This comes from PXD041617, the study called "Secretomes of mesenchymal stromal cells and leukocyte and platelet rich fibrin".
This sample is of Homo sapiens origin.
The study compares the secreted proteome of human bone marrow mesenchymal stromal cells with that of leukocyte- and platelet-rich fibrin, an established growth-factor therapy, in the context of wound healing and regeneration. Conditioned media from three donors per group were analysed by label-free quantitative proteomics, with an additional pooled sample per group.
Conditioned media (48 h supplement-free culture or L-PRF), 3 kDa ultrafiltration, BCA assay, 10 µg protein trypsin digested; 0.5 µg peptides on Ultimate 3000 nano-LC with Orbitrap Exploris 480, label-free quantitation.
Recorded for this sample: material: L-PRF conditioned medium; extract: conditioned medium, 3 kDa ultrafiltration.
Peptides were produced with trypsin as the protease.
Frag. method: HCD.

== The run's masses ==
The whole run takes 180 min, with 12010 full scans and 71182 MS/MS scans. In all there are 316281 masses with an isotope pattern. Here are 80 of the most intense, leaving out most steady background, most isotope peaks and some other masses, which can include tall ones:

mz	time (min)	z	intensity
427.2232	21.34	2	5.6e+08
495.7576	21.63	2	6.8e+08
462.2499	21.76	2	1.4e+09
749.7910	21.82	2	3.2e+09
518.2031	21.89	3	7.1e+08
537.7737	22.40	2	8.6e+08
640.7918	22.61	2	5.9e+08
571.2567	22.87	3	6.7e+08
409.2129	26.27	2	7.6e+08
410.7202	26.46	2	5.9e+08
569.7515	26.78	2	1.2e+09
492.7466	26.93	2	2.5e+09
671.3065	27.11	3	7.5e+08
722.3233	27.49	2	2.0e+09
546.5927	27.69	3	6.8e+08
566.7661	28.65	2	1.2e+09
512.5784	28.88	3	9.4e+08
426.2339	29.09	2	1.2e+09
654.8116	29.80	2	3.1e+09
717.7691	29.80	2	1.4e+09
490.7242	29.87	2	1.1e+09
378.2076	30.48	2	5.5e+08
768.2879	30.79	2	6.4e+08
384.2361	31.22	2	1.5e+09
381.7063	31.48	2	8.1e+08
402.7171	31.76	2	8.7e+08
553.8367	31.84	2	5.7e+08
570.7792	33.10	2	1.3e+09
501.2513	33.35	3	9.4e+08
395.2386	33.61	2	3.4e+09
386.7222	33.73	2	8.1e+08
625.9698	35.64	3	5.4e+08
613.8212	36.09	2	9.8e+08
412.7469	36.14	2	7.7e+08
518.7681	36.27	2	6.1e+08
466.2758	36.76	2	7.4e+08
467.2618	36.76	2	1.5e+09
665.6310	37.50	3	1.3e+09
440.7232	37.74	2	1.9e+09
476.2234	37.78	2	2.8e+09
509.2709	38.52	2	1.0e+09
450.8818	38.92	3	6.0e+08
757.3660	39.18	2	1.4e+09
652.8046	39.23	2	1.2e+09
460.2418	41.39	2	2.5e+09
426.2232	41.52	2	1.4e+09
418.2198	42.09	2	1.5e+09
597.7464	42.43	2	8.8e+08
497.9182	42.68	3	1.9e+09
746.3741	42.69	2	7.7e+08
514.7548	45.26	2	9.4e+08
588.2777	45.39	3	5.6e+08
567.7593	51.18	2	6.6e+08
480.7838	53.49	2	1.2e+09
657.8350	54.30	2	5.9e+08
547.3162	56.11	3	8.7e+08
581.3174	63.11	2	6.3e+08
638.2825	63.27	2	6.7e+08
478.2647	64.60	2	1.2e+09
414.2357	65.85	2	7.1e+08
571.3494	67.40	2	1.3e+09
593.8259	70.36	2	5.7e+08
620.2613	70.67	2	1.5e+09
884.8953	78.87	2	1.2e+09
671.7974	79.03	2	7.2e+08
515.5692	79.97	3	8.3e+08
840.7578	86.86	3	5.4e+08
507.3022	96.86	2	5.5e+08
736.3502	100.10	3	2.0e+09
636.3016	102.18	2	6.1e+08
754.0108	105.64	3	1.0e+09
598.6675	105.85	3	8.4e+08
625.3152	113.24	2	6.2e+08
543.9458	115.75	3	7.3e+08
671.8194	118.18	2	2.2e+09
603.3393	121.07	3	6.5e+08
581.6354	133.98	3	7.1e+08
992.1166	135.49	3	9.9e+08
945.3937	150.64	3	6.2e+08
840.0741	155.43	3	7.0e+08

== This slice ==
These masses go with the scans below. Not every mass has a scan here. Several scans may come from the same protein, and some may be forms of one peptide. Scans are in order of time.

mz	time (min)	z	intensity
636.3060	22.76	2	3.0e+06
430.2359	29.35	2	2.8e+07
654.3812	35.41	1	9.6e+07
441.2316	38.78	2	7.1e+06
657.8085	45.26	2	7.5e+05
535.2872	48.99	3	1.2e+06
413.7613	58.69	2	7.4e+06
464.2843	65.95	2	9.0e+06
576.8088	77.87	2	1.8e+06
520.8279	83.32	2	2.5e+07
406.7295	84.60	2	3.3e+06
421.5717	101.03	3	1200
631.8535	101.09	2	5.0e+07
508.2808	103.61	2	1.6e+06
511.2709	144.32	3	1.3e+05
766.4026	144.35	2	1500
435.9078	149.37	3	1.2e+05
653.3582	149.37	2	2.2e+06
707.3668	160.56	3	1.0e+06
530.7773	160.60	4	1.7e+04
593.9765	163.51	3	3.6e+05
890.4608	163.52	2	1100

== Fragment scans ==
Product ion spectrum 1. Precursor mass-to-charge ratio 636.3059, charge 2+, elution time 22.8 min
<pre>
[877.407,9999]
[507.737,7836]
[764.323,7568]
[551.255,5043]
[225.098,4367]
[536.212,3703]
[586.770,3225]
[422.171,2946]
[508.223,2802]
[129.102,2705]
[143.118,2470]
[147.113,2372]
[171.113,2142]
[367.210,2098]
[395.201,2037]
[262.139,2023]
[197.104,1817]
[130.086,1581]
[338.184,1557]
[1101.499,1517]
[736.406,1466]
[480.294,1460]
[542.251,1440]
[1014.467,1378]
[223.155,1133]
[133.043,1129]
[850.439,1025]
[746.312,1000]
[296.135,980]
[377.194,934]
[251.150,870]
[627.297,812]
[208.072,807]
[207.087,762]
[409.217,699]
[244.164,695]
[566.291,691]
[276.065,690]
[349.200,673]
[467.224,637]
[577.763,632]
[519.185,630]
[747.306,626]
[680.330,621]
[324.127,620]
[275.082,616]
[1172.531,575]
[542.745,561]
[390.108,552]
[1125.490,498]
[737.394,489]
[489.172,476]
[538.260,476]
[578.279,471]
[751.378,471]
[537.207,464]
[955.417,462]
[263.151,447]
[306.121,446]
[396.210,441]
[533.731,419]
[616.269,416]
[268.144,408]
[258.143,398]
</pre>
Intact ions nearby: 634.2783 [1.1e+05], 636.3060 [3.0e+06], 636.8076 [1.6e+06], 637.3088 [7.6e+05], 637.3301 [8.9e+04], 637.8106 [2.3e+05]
Fragment ions: 129.102 (y1-H2O), 130.086 (y1-NH3), 133.043 (imm(C(cam))), 143.118 (a2), 147.113 (y1), 171.113 (b2), 197.104 (internal SH-CO), 207.087 (internal SH-H2O), 223.155 (internal HL-CO), 225.098 (internal SH), 251.150 (internal HL), 258.143 (b3), 262.139 (y2), 275.082 (internal NC[Carbamidomethyl]), 276.065 (internal C[Carbamidomethyl]D), 296.135 (internal ASH), 338.184 (internal SHL), 367.210 (a4), 377.194 (b4-H2O), 390.108 (internal NC[Carbamidomethyl]D), 395.201 (b4), 409.217 (internal ASHL), 422.171 (y3), 467.224 (internal SHLE), 489.172 (internal VNC[Carbamidomethyl]D), 507.737 (y8^2), 519.185 (y4-NH3), 536.212 (y4), 542.251 (y9-H2O^2), 542.745 (y9-NH3^2), 551.255 (y9^2), 577.763 (y10-H2O^2), 586.770 (y10^2), 627.297 (precursor-H2O^2), 736.406 (b7), 746.312 (y6-H2O), 747.306 (y6-NH3), 764.323 (y6), 850.439 (b8), 877.407 (y7), 1014.467 (y8), 1101.499 (y9), 1125.490 (b10), 1172.531 (y10)
Assignment: VASHLEVNC[Carbamidomethyl]DK [confident, 99%]

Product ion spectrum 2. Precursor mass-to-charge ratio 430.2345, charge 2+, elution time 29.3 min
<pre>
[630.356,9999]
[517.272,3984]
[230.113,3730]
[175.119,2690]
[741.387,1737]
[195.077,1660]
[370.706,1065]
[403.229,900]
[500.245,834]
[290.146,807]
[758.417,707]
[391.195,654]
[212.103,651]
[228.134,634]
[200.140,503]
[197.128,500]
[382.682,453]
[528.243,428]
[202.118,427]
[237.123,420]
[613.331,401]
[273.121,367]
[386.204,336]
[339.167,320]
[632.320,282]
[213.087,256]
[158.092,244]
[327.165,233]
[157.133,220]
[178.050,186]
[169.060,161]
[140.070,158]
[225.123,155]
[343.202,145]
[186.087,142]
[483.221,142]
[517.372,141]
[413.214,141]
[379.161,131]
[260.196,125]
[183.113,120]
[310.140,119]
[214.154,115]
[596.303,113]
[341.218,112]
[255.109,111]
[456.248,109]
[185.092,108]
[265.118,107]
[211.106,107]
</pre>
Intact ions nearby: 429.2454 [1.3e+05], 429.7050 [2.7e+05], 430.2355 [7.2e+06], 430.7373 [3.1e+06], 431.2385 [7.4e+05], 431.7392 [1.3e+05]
Fragment ions: 158.092 (y1-NH3), 175.119 (y1), 200.140 (internal LN-CO), 202.118 (a2), 212.103 (b2-H2O), 213.087 (b2-NH3), 228.134 (internal LN), 230.113 (b2), 273.121 (y2-NH3), 290.146 (y2), 341.218 (internal LNL), 343.202 (b3), 370.706 (y6-H2O^2), 386.204 (y3-NH3), 403.229 (y3), 456.248 (internal LNLD), 500.245 (y4-NH3), 517.272 (y4), 613.331 (y5-NH3), 630.356 (y5), 741.387 (y6-NH3), 758.417 (y6)
Assignment: TQLNLDR [confident, 99%]

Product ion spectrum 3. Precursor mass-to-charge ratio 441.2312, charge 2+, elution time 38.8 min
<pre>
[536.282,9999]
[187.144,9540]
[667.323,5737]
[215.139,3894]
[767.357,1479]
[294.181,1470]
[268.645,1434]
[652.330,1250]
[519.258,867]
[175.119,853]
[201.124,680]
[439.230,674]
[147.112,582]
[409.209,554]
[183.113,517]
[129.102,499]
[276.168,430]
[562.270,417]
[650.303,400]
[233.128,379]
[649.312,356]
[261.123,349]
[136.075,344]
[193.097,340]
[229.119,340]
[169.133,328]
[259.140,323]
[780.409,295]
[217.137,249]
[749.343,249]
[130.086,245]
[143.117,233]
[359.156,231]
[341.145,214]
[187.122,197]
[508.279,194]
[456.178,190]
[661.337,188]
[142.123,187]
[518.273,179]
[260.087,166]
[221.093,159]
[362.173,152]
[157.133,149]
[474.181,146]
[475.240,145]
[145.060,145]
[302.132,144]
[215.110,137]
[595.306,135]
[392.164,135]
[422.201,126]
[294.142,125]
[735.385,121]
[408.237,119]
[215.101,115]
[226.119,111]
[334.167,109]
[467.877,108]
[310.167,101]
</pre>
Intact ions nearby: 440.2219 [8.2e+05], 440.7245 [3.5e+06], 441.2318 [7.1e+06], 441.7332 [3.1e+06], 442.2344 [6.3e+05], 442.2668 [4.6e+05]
Fragment ions: 136.075 (imm(Y)), 175.119 (y1), 187.144 (a2), 215.139 (b2), 233.128 (internal PY-CO), 259.140 (y2-NH3), 261.123 (internal PY), 268.645 (y4^2), 276.168 (y2), 334.167 (y5^2), 362.173 (internal PYT), 392.164 (internal MPY), 422.201 (y3-NH3), 439.230 (y3), 518.273 (y4-H2O), 519.258 (y4-NH3), 536.282 (y4), 649.312 (y5-H2O), 650.303 (y5-NH3), 667.323 (y5), 780.409 (y6)
Assignment: TLMPYTR [confident, 99%]

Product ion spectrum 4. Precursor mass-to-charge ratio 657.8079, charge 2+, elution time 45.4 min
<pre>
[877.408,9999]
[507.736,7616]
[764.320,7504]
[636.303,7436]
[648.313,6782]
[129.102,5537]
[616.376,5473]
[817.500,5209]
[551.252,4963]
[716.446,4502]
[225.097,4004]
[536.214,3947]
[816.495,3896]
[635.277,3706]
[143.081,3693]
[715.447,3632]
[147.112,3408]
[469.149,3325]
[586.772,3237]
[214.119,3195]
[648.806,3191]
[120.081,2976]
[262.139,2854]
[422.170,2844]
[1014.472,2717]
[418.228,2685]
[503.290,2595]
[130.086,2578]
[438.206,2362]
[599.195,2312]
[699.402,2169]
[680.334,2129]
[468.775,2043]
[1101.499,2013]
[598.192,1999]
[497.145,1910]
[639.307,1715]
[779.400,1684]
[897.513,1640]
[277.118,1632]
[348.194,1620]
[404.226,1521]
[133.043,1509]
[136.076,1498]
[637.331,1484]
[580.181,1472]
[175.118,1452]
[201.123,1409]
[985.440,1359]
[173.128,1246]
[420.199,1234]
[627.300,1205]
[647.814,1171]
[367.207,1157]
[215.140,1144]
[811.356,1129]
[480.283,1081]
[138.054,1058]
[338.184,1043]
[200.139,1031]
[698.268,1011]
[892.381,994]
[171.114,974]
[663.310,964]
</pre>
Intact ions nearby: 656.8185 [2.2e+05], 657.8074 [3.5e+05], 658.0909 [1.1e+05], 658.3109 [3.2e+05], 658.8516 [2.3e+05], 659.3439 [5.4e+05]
Compared with scan 1, this peptide measures about 43.00 Da heavier. Recurring here: scan 1's y4, y6, y7, y8, y8^2, y9, y9^2 and y10^2. Moved by the same mass: scan 1's b2 to 214.119, b4 to 438.206, b7 to 779.400.
Fragment ions: 129.102 (y1-H2O), 130.086 (y1-NH3), 133.043 (imm(C(cam))), 143.081 (b1), 147.112 (y1), 214.119 (b2), 225.097 (internal SH), 262.139 (y2), 338.184 (internal SHL), 420.199 (b4-H2O), 422.170 (y3), 438.206 (b4), 507.736 (y8^2), 536.214 (y4), 551.252 (y9^2), 586.772 (y10^2), 635.277 (y5), 648.806 (precursor-H2O^2), 680.334 (b6), 764.320 (y6), 779.400 (b7), 877.408 (y7), 1014.472 (y8), 1101.499 (y9)
Assignment: [Carbamyl]-VASHLEVNC[Carbamidomethyl]DK [probable, 90%]

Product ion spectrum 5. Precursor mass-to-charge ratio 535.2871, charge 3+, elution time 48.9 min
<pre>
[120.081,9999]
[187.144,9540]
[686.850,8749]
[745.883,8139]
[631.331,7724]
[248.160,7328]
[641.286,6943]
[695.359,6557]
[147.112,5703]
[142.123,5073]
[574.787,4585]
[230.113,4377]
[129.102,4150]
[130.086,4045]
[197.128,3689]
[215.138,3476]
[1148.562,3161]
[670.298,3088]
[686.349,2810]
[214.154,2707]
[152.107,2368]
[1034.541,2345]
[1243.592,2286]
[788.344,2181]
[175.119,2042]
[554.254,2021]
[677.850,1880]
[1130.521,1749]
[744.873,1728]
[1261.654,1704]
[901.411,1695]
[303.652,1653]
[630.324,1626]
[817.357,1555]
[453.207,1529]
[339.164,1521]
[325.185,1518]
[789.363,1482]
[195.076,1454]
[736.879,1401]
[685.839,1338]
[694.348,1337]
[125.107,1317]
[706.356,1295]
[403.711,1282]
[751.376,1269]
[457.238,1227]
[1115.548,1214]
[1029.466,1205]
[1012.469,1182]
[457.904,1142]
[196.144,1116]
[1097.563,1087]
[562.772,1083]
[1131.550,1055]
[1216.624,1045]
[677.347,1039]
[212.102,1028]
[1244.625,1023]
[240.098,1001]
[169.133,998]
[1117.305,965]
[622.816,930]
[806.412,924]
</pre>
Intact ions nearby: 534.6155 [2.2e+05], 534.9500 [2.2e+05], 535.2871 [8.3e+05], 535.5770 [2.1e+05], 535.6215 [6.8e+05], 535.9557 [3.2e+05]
Fragment ions: 129.102 (y1-H2O), 130.086 (y1-NH3), 147.112 (y1), 187.144 (a2), 197.128 (b2-H2O), 212.102 (internal TQ-H2O), 215.138 (b2), 230.113 (internal TQ), 248.160 (y2), 325.185 (b3-H2O), 403.711 (y6^2), 457.238 (internal TQLN), 574.787 (y9^2), 622.816 (y10-NH3^2), 631.331 (y10^2), 686.349 (y11-H2O^2), 686.850 (y11-NH3^2), 695.359 (y11^2), 736.879 (y12-H2O^2), 745.883 (y12^2), 806.412 (y6), 1131.550 (y9-NH3), 1148.562 (y9), 1244.625 (y10-NH3), 1261.654 (y10)
Assignment: LTQLNLDRC[Carbamidomethyl]ELTK [confident, 99%]

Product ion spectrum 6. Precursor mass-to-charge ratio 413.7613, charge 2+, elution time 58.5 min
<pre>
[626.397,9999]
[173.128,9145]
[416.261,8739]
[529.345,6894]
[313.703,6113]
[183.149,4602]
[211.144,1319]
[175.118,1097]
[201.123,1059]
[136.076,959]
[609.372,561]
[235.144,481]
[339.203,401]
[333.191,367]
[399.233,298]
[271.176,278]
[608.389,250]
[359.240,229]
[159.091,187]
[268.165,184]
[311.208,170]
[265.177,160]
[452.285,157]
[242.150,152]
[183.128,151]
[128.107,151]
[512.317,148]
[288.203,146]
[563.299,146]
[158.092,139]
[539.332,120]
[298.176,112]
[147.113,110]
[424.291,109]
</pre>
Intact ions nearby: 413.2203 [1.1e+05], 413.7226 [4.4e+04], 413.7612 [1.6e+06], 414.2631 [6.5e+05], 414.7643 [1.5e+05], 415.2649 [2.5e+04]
Fragment ions: 158.092 (y1-NH3), 173.128 (a2), 175.118 (y1), 183.149 (internal LP-CO), 201.123 (b2), 211.144 (internal LP), 242.150 (internal LGA), 265.177 (y5^2), 268.165 (internal PLG), 271.176 (y2-NH3), 288.203 (y2), 298.176 (b3), 313.703 (y6^2), 339.203 (internal PLGA), 359.240 (y3), 399.233 (y4-NH3), 416.261 (y4), 452.285 (internal PLGAL), 512.317 (y5-NH3), 529.345 (y5), 609.372 (y6-NH3), 626.397 (y6)
Assignment: SLPLGALR [confident, 99%]

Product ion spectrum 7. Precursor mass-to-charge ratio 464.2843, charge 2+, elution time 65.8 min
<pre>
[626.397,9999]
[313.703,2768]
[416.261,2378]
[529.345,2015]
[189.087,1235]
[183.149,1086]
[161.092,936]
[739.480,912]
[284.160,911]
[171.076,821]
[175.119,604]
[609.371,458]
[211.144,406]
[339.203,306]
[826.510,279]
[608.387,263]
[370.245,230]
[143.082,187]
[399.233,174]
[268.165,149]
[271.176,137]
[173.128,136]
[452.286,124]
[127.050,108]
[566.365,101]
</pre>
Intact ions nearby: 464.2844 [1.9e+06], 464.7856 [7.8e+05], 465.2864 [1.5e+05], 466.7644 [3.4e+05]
Relative to scan 6, the neutral mass is about 101.05 Da heavier. Shared peaks include scan 6's y1, y4, y5, y6 and y6^2.
Fragment ions: 161.092 (a2), 171.076 (b2-H2O), 175.119 (y1), 183.149 (internal LP-CO), 189.087 (b2), 211.144 (internal LP), 268.165 (internal PLG), 271.176 (y2-NH3), 284.160 (b3-H2O), 313.703 (y6^2), 339.203 (internal PLGA), 370.245 (y7^2), 399.233 (y4-NH3), 416.261 (y4), 452.286 (internal PLGAL), 529.345 (y5), 609.371 (y6-NH3), 626.397 (y6), 739.480 (y7), 826.510 (y8)
Assignment: TSLPLGALR [confident, 99%]

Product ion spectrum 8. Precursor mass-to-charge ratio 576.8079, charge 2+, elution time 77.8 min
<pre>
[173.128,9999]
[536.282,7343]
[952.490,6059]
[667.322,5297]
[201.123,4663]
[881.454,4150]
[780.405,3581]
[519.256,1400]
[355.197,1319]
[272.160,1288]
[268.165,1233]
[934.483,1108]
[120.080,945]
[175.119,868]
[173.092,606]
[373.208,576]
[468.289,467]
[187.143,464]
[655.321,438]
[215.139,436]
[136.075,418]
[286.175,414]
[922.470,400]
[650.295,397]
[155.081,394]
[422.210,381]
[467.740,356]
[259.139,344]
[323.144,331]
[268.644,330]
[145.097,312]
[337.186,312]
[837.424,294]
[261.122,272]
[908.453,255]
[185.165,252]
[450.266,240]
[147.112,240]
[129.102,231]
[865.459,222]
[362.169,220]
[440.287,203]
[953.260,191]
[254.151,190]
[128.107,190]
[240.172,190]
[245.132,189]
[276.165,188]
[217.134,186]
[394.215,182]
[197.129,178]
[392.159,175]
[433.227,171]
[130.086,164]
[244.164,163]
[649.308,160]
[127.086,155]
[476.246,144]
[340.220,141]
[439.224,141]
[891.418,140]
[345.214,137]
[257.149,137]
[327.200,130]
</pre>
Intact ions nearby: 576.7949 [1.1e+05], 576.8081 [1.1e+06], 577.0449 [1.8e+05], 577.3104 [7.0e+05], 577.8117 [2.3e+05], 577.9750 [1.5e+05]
Relative to scan 3, the neutral mass is about 271.15 Da heavier. Recurring here: that scan's y1, y2, y4, y5 and y6.
Fragment ions: 136.075 (imm(Y)), 145.097 (internal AT-CO), 155.081 (internal AT-H2O), 173.092 (internal AT), 173.128 (a2), 175.119 (y1), 187.143 (internal TL-CO), 197.129 (internal TL-H2O), 201.123 (b2), 215.139 (internal TL), 244.164 (a3), 245.132 (internal LM), 254.151 (b3-H2O), 259.139 (y2-NH3), 261.122 (internal PY), 268.165 (internal LAT-H2O), 272.160 (b3), 276.165 (y2), 286.175 (internal LAT), 345.214 (a4), 355.197 (b4-H2O), 362.169 (internal PYT), 373.208 (b4), 467.740 (y8-H2O^2), 519.256 (y4-NH3), 536.282 (y4), 649.308 (y5-H2O), 650.295 (y5-NH3), 667.322 (y5), 780.405 (y6), 881.454 (y7), 934.483 (y8-H2O), 952.490 (y8)
Assignment: SLATLMPYTR [confident, 99%]

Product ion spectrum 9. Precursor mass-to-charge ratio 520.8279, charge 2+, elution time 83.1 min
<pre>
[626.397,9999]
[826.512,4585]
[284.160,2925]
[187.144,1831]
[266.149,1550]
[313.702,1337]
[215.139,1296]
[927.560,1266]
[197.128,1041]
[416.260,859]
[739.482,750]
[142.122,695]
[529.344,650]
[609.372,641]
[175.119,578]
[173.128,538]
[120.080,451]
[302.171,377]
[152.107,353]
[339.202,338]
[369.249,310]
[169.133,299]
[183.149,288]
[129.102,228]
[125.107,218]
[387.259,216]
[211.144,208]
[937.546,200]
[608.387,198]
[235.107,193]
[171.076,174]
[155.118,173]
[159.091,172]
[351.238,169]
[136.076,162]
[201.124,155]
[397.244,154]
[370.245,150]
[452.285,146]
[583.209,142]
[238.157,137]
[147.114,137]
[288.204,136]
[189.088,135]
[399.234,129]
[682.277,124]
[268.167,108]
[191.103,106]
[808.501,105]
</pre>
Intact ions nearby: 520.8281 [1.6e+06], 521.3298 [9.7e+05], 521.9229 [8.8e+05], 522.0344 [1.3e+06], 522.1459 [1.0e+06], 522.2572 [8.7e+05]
Relative to scan 7, the neutral mass is about 113.09 Da heavier. Recurring here: scan 7's y1, y4, y5, y6, y6^2, y7, y7^2 and y8. Shifted by that mass: scan 7's b2 to 302.171 (b3 here).
Fragment ions: 171.076 (internal TS-H2O), 173.128 (internal SL-CO), 175.119 (y1), 183.149 (internal LP-CO), 187.144 (a2), 189.088 (internal TS), 197.128 (b2-H2O), 201.124 (internal SL), 211.144 (internal LP), 215.139 (b2), 268.167 (internal PLG), 284.160 (b3-H2O), 288.204 (y2), 302.171 (b3), 313.702 (y6^2), 339.202 (internal PLGA), 370.245 (y7^2), 397.244 (b4-H2O), 399.234 (y4-NH3), 416.260 (y4), 452.285 (internal PLGAL), 529.344 (y5), 609.372 (y6-NH3), 626.397 (y6), 739.482 (y7), 808.501 (y8-H2O), 826.512 (y8), 927.560 (y9)
Assignment: LTSLPLGALR [confident, 99%]

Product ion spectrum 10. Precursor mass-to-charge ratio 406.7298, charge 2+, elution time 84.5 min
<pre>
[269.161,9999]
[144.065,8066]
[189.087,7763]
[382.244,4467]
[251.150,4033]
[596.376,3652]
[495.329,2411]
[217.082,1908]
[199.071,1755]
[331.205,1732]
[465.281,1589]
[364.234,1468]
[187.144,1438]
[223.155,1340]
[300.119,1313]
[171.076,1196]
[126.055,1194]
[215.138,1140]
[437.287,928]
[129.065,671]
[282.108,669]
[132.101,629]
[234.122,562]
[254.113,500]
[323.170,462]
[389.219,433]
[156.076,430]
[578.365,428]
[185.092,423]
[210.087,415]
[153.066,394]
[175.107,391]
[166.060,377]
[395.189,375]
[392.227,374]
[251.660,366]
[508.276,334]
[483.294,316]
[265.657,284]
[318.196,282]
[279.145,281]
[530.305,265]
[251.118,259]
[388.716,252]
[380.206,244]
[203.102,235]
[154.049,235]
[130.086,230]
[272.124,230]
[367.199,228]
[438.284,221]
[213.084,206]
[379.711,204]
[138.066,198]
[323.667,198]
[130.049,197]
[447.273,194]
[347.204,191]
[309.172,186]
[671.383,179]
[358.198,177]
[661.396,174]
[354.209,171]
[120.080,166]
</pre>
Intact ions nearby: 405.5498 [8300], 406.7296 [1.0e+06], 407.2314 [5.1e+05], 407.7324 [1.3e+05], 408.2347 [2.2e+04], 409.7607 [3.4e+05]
Fragment ions: 132.101 (y1), 175.107 (internal TT-CO), 185.092 (internal TT-H2O), 187.144 (internal TI-CO), 189.087 (a2), 199.071 (b2-H2O), 203.102 (internal TT), 215.138 (internal TI), 217.082 (b2), 251.150 (y2-H2O), 269.161 (y2), 300.119 (b3-H2O), 364.234 (y3-H2O), 382.244 (y3), 465.281 (internal TILH), 495.329 (y4), 578.365 (y5-H2O), 596.376 (y5)
Assignment: DTTILHL [confident, 99%]

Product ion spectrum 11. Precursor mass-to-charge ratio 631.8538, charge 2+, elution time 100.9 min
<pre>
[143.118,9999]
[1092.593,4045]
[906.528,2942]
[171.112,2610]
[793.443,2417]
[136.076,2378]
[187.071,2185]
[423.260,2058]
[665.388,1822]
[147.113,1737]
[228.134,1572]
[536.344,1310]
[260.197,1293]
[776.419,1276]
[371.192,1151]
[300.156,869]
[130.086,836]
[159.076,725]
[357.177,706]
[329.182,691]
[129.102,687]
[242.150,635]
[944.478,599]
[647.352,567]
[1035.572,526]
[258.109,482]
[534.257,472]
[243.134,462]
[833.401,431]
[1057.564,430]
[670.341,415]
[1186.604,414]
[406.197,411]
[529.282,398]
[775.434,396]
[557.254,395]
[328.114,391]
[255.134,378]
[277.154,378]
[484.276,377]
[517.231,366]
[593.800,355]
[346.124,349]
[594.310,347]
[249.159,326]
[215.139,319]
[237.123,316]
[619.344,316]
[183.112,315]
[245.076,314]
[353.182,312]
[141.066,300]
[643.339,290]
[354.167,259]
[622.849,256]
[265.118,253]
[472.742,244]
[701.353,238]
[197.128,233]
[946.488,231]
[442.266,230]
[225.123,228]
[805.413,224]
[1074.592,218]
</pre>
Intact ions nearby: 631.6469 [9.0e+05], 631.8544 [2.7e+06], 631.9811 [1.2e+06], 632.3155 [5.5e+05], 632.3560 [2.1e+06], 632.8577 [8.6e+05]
Fragment ions: 129.102 (y1-H2O), 130.086 (y1-NH3), 136.076 (imm(Y)), 143.118 (a2), 147.113 (y1), 159.076 (internal GE-CO), 171.112 (b2), 187.071 (internal GE), 215.139 (internal EL-CO), 225.123 (internal EL-H2O), 228.134 (b3), 242.150 (internal LQ), 243.134 (internal EL), 249.159 (internal LY-CO), 258.109 (internal QE), 260.197 (y2), 277.154 (internal LY), 300.156 (internal LGE), 329.182 (a4), 353.182 (internal ELQ-H2O), 357.177 (b4), 371.192 (internal ELQ), 406.197 (internal ELY), 423.260 (y3), 484.276 (internal LQEL), 534.257 (internal QELY), 536.344 (y4), 622.849 (precursor-H2O^2), 665.388 (y5), 775.434 (y6-H2O), 776.419 (y6-NH3), 793.443 (y6), 906.528 (y7), 1035.572 (y8), 1092.593 (y9)
Assignment: GLGELQELYLK [confident, 99%]

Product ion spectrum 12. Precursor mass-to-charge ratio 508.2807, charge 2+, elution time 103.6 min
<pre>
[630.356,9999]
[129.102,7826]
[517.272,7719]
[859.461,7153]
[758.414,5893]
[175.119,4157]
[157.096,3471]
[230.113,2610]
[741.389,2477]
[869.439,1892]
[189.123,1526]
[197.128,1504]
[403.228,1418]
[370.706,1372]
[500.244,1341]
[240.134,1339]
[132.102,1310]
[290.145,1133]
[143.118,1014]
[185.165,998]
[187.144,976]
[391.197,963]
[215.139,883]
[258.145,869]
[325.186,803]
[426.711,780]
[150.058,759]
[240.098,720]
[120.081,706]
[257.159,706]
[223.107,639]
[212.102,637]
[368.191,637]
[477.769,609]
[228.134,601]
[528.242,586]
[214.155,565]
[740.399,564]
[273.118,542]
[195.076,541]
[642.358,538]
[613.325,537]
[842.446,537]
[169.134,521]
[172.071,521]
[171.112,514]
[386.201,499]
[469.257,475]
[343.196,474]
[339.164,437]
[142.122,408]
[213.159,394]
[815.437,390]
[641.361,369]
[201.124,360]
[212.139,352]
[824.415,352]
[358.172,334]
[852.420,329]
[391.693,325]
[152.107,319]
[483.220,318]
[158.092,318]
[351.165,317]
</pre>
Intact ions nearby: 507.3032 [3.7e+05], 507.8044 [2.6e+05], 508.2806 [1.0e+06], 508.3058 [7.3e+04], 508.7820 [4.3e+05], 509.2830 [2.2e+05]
Against scan 2, this peptide measures about 156.09 Da heavier. Recurring here: scan 2's y1, y2, y3, y4, y5 and y6. Shifted by that mass: scan 2's b2 to 386.201 (b3 here).
Fragment ions: 129.102 (a1), 157.096 (b1), 158.092 (y1-NH3), 175.119 (y1), 212.102 (internal TQ-H2O), 228.134 (internal LN), 230.113 (internal TQ), 240.134 (b2-H2O), 258.145 (b2), 273.118 (y2-NH3), 290.145 (y2), 325.186 (internal TQL-H2O), 343.196 (internal TQL), 368.191 (b3-H2O), 370.706 (y6-H2O^2), 386.201 (b3), 403.228 (y3), 500.244 (y4-NH3), 517.272 (y4), 613.325 (b5), 630.356 (y5), 740.399 (y6-H2O), 741.389 (y6-NH3), 758.414 (y6), 824.415 (b7-NH3), 859.461 (y7)
Assignment: [Carbamyl]-LTQLNLDR [probable, 90%]

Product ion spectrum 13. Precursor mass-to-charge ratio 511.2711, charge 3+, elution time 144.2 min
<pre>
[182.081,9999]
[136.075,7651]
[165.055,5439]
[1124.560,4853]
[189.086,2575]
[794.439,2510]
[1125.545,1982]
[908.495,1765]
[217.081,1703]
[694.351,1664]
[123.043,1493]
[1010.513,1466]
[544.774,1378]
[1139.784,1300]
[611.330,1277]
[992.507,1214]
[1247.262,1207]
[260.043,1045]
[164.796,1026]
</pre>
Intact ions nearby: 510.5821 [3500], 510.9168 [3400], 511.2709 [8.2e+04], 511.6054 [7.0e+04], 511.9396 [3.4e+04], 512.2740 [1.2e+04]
Fragment ions: 136.075 (imm(Y)), 182.081 (y1), 189.086 (a2), 217.081 (b2), 794.439 (b7), 992.507 (b9-H2O), 1010.513 (b9), 1124.560 (b10)
Assignment: DTTILHLSENLLY [probable, 90%]

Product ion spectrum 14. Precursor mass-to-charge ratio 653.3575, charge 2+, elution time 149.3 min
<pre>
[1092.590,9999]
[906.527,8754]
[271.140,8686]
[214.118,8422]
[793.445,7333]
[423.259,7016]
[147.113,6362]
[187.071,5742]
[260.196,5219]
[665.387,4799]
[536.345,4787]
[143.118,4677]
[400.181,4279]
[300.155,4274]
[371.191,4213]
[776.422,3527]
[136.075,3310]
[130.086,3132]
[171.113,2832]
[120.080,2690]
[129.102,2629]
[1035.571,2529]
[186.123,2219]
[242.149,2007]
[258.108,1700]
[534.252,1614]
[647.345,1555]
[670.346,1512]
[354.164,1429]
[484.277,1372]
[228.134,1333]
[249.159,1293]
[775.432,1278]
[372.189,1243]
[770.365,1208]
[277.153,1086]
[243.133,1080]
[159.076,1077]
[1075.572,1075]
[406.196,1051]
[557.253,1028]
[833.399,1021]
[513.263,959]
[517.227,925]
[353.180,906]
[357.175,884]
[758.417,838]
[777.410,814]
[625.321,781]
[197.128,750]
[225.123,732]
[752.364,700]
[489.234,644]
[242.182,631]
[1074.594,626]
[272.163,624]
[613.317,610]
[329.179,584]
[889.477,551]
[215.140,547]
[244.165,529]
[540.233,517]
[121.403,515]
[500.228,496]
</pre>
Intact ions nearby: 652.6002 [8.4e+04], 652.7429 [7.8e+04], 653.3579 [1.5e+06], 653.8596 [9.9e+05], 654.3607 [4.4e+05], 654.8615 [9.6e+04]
Against scan 11, the neutral mass is about 43.01 Da heavier. Shared peaks include that scan's y2, y3, y4, y5, y6, y7, y8 and y9. Moved by the same mass: that scan's b2 to 214.118, b3 to 271.140, b4 to 400.181.
Fragment ions: 129.102 (y1-H2O), 130.086 (y1-NH3), 136.075 (imm(Y)), 143.118 (internal LG-CO), 147.113 (y1), 159.076 (internal GE-CO), 171.113 (internal LG), 186.123 (a2), 187.071 (internal GE), 214.118 (b2), 215.140 (internal EL-CO), 225.123 (internal EL-H2O), 242.149 (internal LQ), 243.133 (internal EL), 249.159 (internal LY-CO), 258.108 (internal QE), 260.196 (y2), 271.140 (b3), 277.153 (internal LY), 300.155 (internal LGE), 353.180 (internal ELQ-H2O), 371.191 (internal ELQ), 372.189 (a4), 400.181 (b4), 406.196 (internal ELY), 423.259 (y3), 484.277 (internal LQEL), 513.263 (b5), 534.252 (internal QELY), 536.345 (y4), 665.387 (y5), 770.365 (b7), 775.432 (y6-H2O), 776.422 (y6-NH3), 793.445 (y6), 906.527 (y7), 1035.571 (y8), 1075.572 (y9-NH3), 1092.590 (y9)
Assignment: [Carbamyl]-GLGELQELYLK [probable, 90%]

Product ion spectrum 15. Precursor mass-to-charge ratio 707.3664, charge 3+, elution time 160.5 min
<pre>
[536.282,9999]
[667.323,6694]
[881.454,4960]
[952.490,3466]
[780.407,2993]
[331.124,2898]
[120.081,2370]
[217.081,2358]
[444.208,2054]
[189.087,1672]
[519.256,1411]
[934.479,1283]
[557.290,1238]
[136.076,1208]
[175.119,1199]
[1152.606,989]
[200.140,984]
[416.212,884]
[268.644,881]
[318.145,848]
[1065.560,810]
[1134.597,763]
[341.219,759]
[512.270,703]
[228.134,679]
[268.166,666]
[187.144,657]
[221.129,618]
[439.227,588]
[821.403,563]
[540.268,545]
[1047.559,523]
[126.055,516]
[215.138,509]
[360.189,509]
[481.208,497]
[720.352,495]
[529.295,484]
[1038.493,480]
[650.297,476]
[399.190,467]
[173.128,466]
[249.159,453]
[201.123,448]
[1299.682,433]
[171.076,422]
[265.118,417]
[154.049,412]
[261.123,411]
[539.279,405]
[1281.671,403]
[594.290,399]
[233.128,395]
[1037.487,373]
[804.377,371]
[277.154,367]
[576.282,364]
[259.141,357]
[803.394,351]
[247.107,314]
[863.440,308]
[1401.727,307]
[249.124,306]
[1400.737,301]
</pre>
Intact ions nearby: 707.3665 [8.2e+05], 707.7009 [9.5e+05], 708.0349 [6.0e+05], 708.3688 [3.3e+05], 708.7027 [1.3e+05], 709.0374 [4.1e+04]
Against scan 8, the neutral mass is about 967.48 Da heavier. Shared peaks include scan 8's y1, y4, y5, y6, y7 and y8.
Fragment ions: 120.081 (imm(F)), 136.076 (imm(Y)), 173.128 (internal SL-CO), 175.119 (y1), 187.144 (internal TL-CO), 189.087 (a2), 200.140 (internal NL-CO), 201.123 (internal SL), 215.138 (internal TL), 217.081 (b2), 221.129 (internal TF-CO), 228.134 (internal NL), 233.128 (internal PY-CO), 247.107 (internal YT-H2O), 249.124 (internal TF), 249.159 (internal LY-CO), 259.141 (y2-NH3), 261.123 (internal PY), 265.118 (internal YT), 268.644 (y4^2), 277.154 (internal LY), 331.124 (b3), 341.219 (internal NLL), 416.212 (a4), 439.227 (y3), 444.208 (b4), 519.256 (y4-NH3), 529.295 (a5), 536.282 (y4), 539.279 (b5-H2O), 540.268 (b5-NH3), 557.290 (b5), 650.297 (y5-NH3), 667.323 (y5), 720.352 (b6), 780.407 (y6), 803.394 (b7-H2O), 804.377 (b7-NH3), 821.403 (b7), 863.440 (y7-H2O), 881.454 (y7), 934.479 (y8-H2O), 952.490 (y8), 1037.487 (b9-H2O), 1038.493 (b9-H2O isotope), 1047.559 (y9-H2O), 1134.597 (y10-H2O), 1152.606 (y10), 1281.671 (y11-H2O), 1299.682 (y11)
Assignment: SENLLYTFSLATLMPYTR [confident, 99%]

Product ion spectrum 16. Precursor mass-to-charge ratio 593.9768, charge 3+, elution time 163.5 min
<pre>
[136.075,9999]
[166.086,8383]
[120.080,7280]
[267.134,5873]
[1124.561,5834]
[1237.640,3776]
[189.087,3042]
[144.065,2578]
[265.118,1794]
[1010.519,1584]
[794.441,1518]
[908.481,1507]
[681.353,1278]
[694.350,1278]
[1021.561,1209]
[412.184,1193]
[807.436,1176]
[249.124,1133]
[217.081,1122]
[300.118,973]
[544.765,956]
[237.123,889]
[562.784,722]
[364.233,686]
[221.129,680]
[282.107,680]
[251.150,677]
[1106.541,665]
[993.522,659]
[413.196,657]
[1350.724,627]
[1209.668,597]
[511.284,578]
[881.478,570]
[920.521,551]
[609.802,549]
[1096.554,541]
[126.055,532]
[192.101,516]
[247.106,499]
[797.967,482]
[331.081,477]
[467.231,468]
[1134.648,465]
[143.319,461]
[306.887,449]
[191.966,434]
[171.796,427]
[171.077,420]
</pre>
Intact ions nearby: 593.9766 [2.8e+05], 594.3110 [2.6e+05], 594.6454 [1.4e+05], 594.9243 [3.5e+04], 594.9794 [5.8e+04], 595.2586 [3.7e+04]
Against scan 13, the neutral mass is about 248.12 Da heavier. The peaks in common include scan 13's b2, b7, b9 and b10.
Fragment ions: 120.080 (imm(F)), 136.075 (imm(Y)), 166.086 (y1), 189.087 (a2), 217.081 (b2), 237.123 (internal YT-CO), 247.106 (internal YT-H2O), 249.124 (y2-H2O), 251.150 (internal LH), 265.118 (internal YT), 267.134 (y2), 300.118 (b3-H2O), 364.233 (internal ILH), 412.184 (y3-H2O), 562.784 (b10^2), 609.802 (y10-H2O^2), 681.353 (b6), 794.441 (b7), 881.478 (b8), 1010.519 (b9), 1106.541 (b10-H2O), 1124.561 (b10), 1237.640 (b11), 1350.724 (b12)
Assignment: DTTILHLSENLLYTF [confident, 99%]

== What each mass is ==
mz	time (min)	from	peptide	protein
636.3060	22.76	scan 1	VASHLEVNC[Carbamidomethyl]DK	GP1BA
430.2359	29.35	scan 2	TQLNLDR	GP1BA
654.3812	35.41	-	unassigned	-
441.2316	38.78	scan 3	TLMPYTR	GP1BA
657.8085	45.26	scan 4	[Carbamyl]-VASHLEVNC[Carbamidomethyl]DK	GP1BA
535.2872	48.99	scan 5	LTQLNLDRC[Carbamidomethyl]ELTK	GP1BA
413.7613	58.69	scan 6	SLPLGALR	GP1BA
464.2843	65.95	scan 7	TSLPLGALR	GP1BA
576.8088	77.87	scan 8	SLATLMPYTR	GP1BA
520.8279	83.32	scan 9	LTSLPLGALR	GP1BA
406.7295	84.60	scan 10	DTTILHL	GP1BA
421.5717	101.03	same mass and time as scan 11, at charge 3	GLGELQELYLK	GP1BA
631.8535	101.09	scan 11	GLGELQELYLK	GP1BA
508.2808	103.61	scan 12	[Carbamyl]-LTQLNLDR	GP1BA
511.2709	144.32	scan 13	DTTILHLSENLLY	GP1BA
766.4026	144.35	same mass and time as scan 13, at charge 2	DTTILHLSENLLY	GP1BA
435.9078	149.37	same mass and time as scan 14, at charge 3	[Carbamyl]-GLGELQELYLK	GP1BA
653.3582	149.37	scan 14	[Carbamyl]-GLGELQELYLK	GP1BA
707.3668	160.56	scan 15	SENLLYTFSLATLMPYTR	GP1BA
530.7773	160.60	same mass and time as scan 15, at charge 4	SENLLYTFSLATLMPYTR	GP1BA
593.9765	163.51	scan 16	DTTILHLSENLLYTF	GP1BA
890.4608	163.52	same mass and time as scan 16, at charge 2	DTTILHLSENLLYTF	GP1BA

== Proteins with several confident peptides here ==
- Scans 1, 2, 3, 4, 5, 6, 7, 8, 9, 10, 11, 12, 13, 14, 15 and 16: 14 peptides of Platelet glycoprotein Ib alpha chain (GP1BA, P07359). These scans cover residues 25-35, 48-85 and 128-148 of its 652 residues.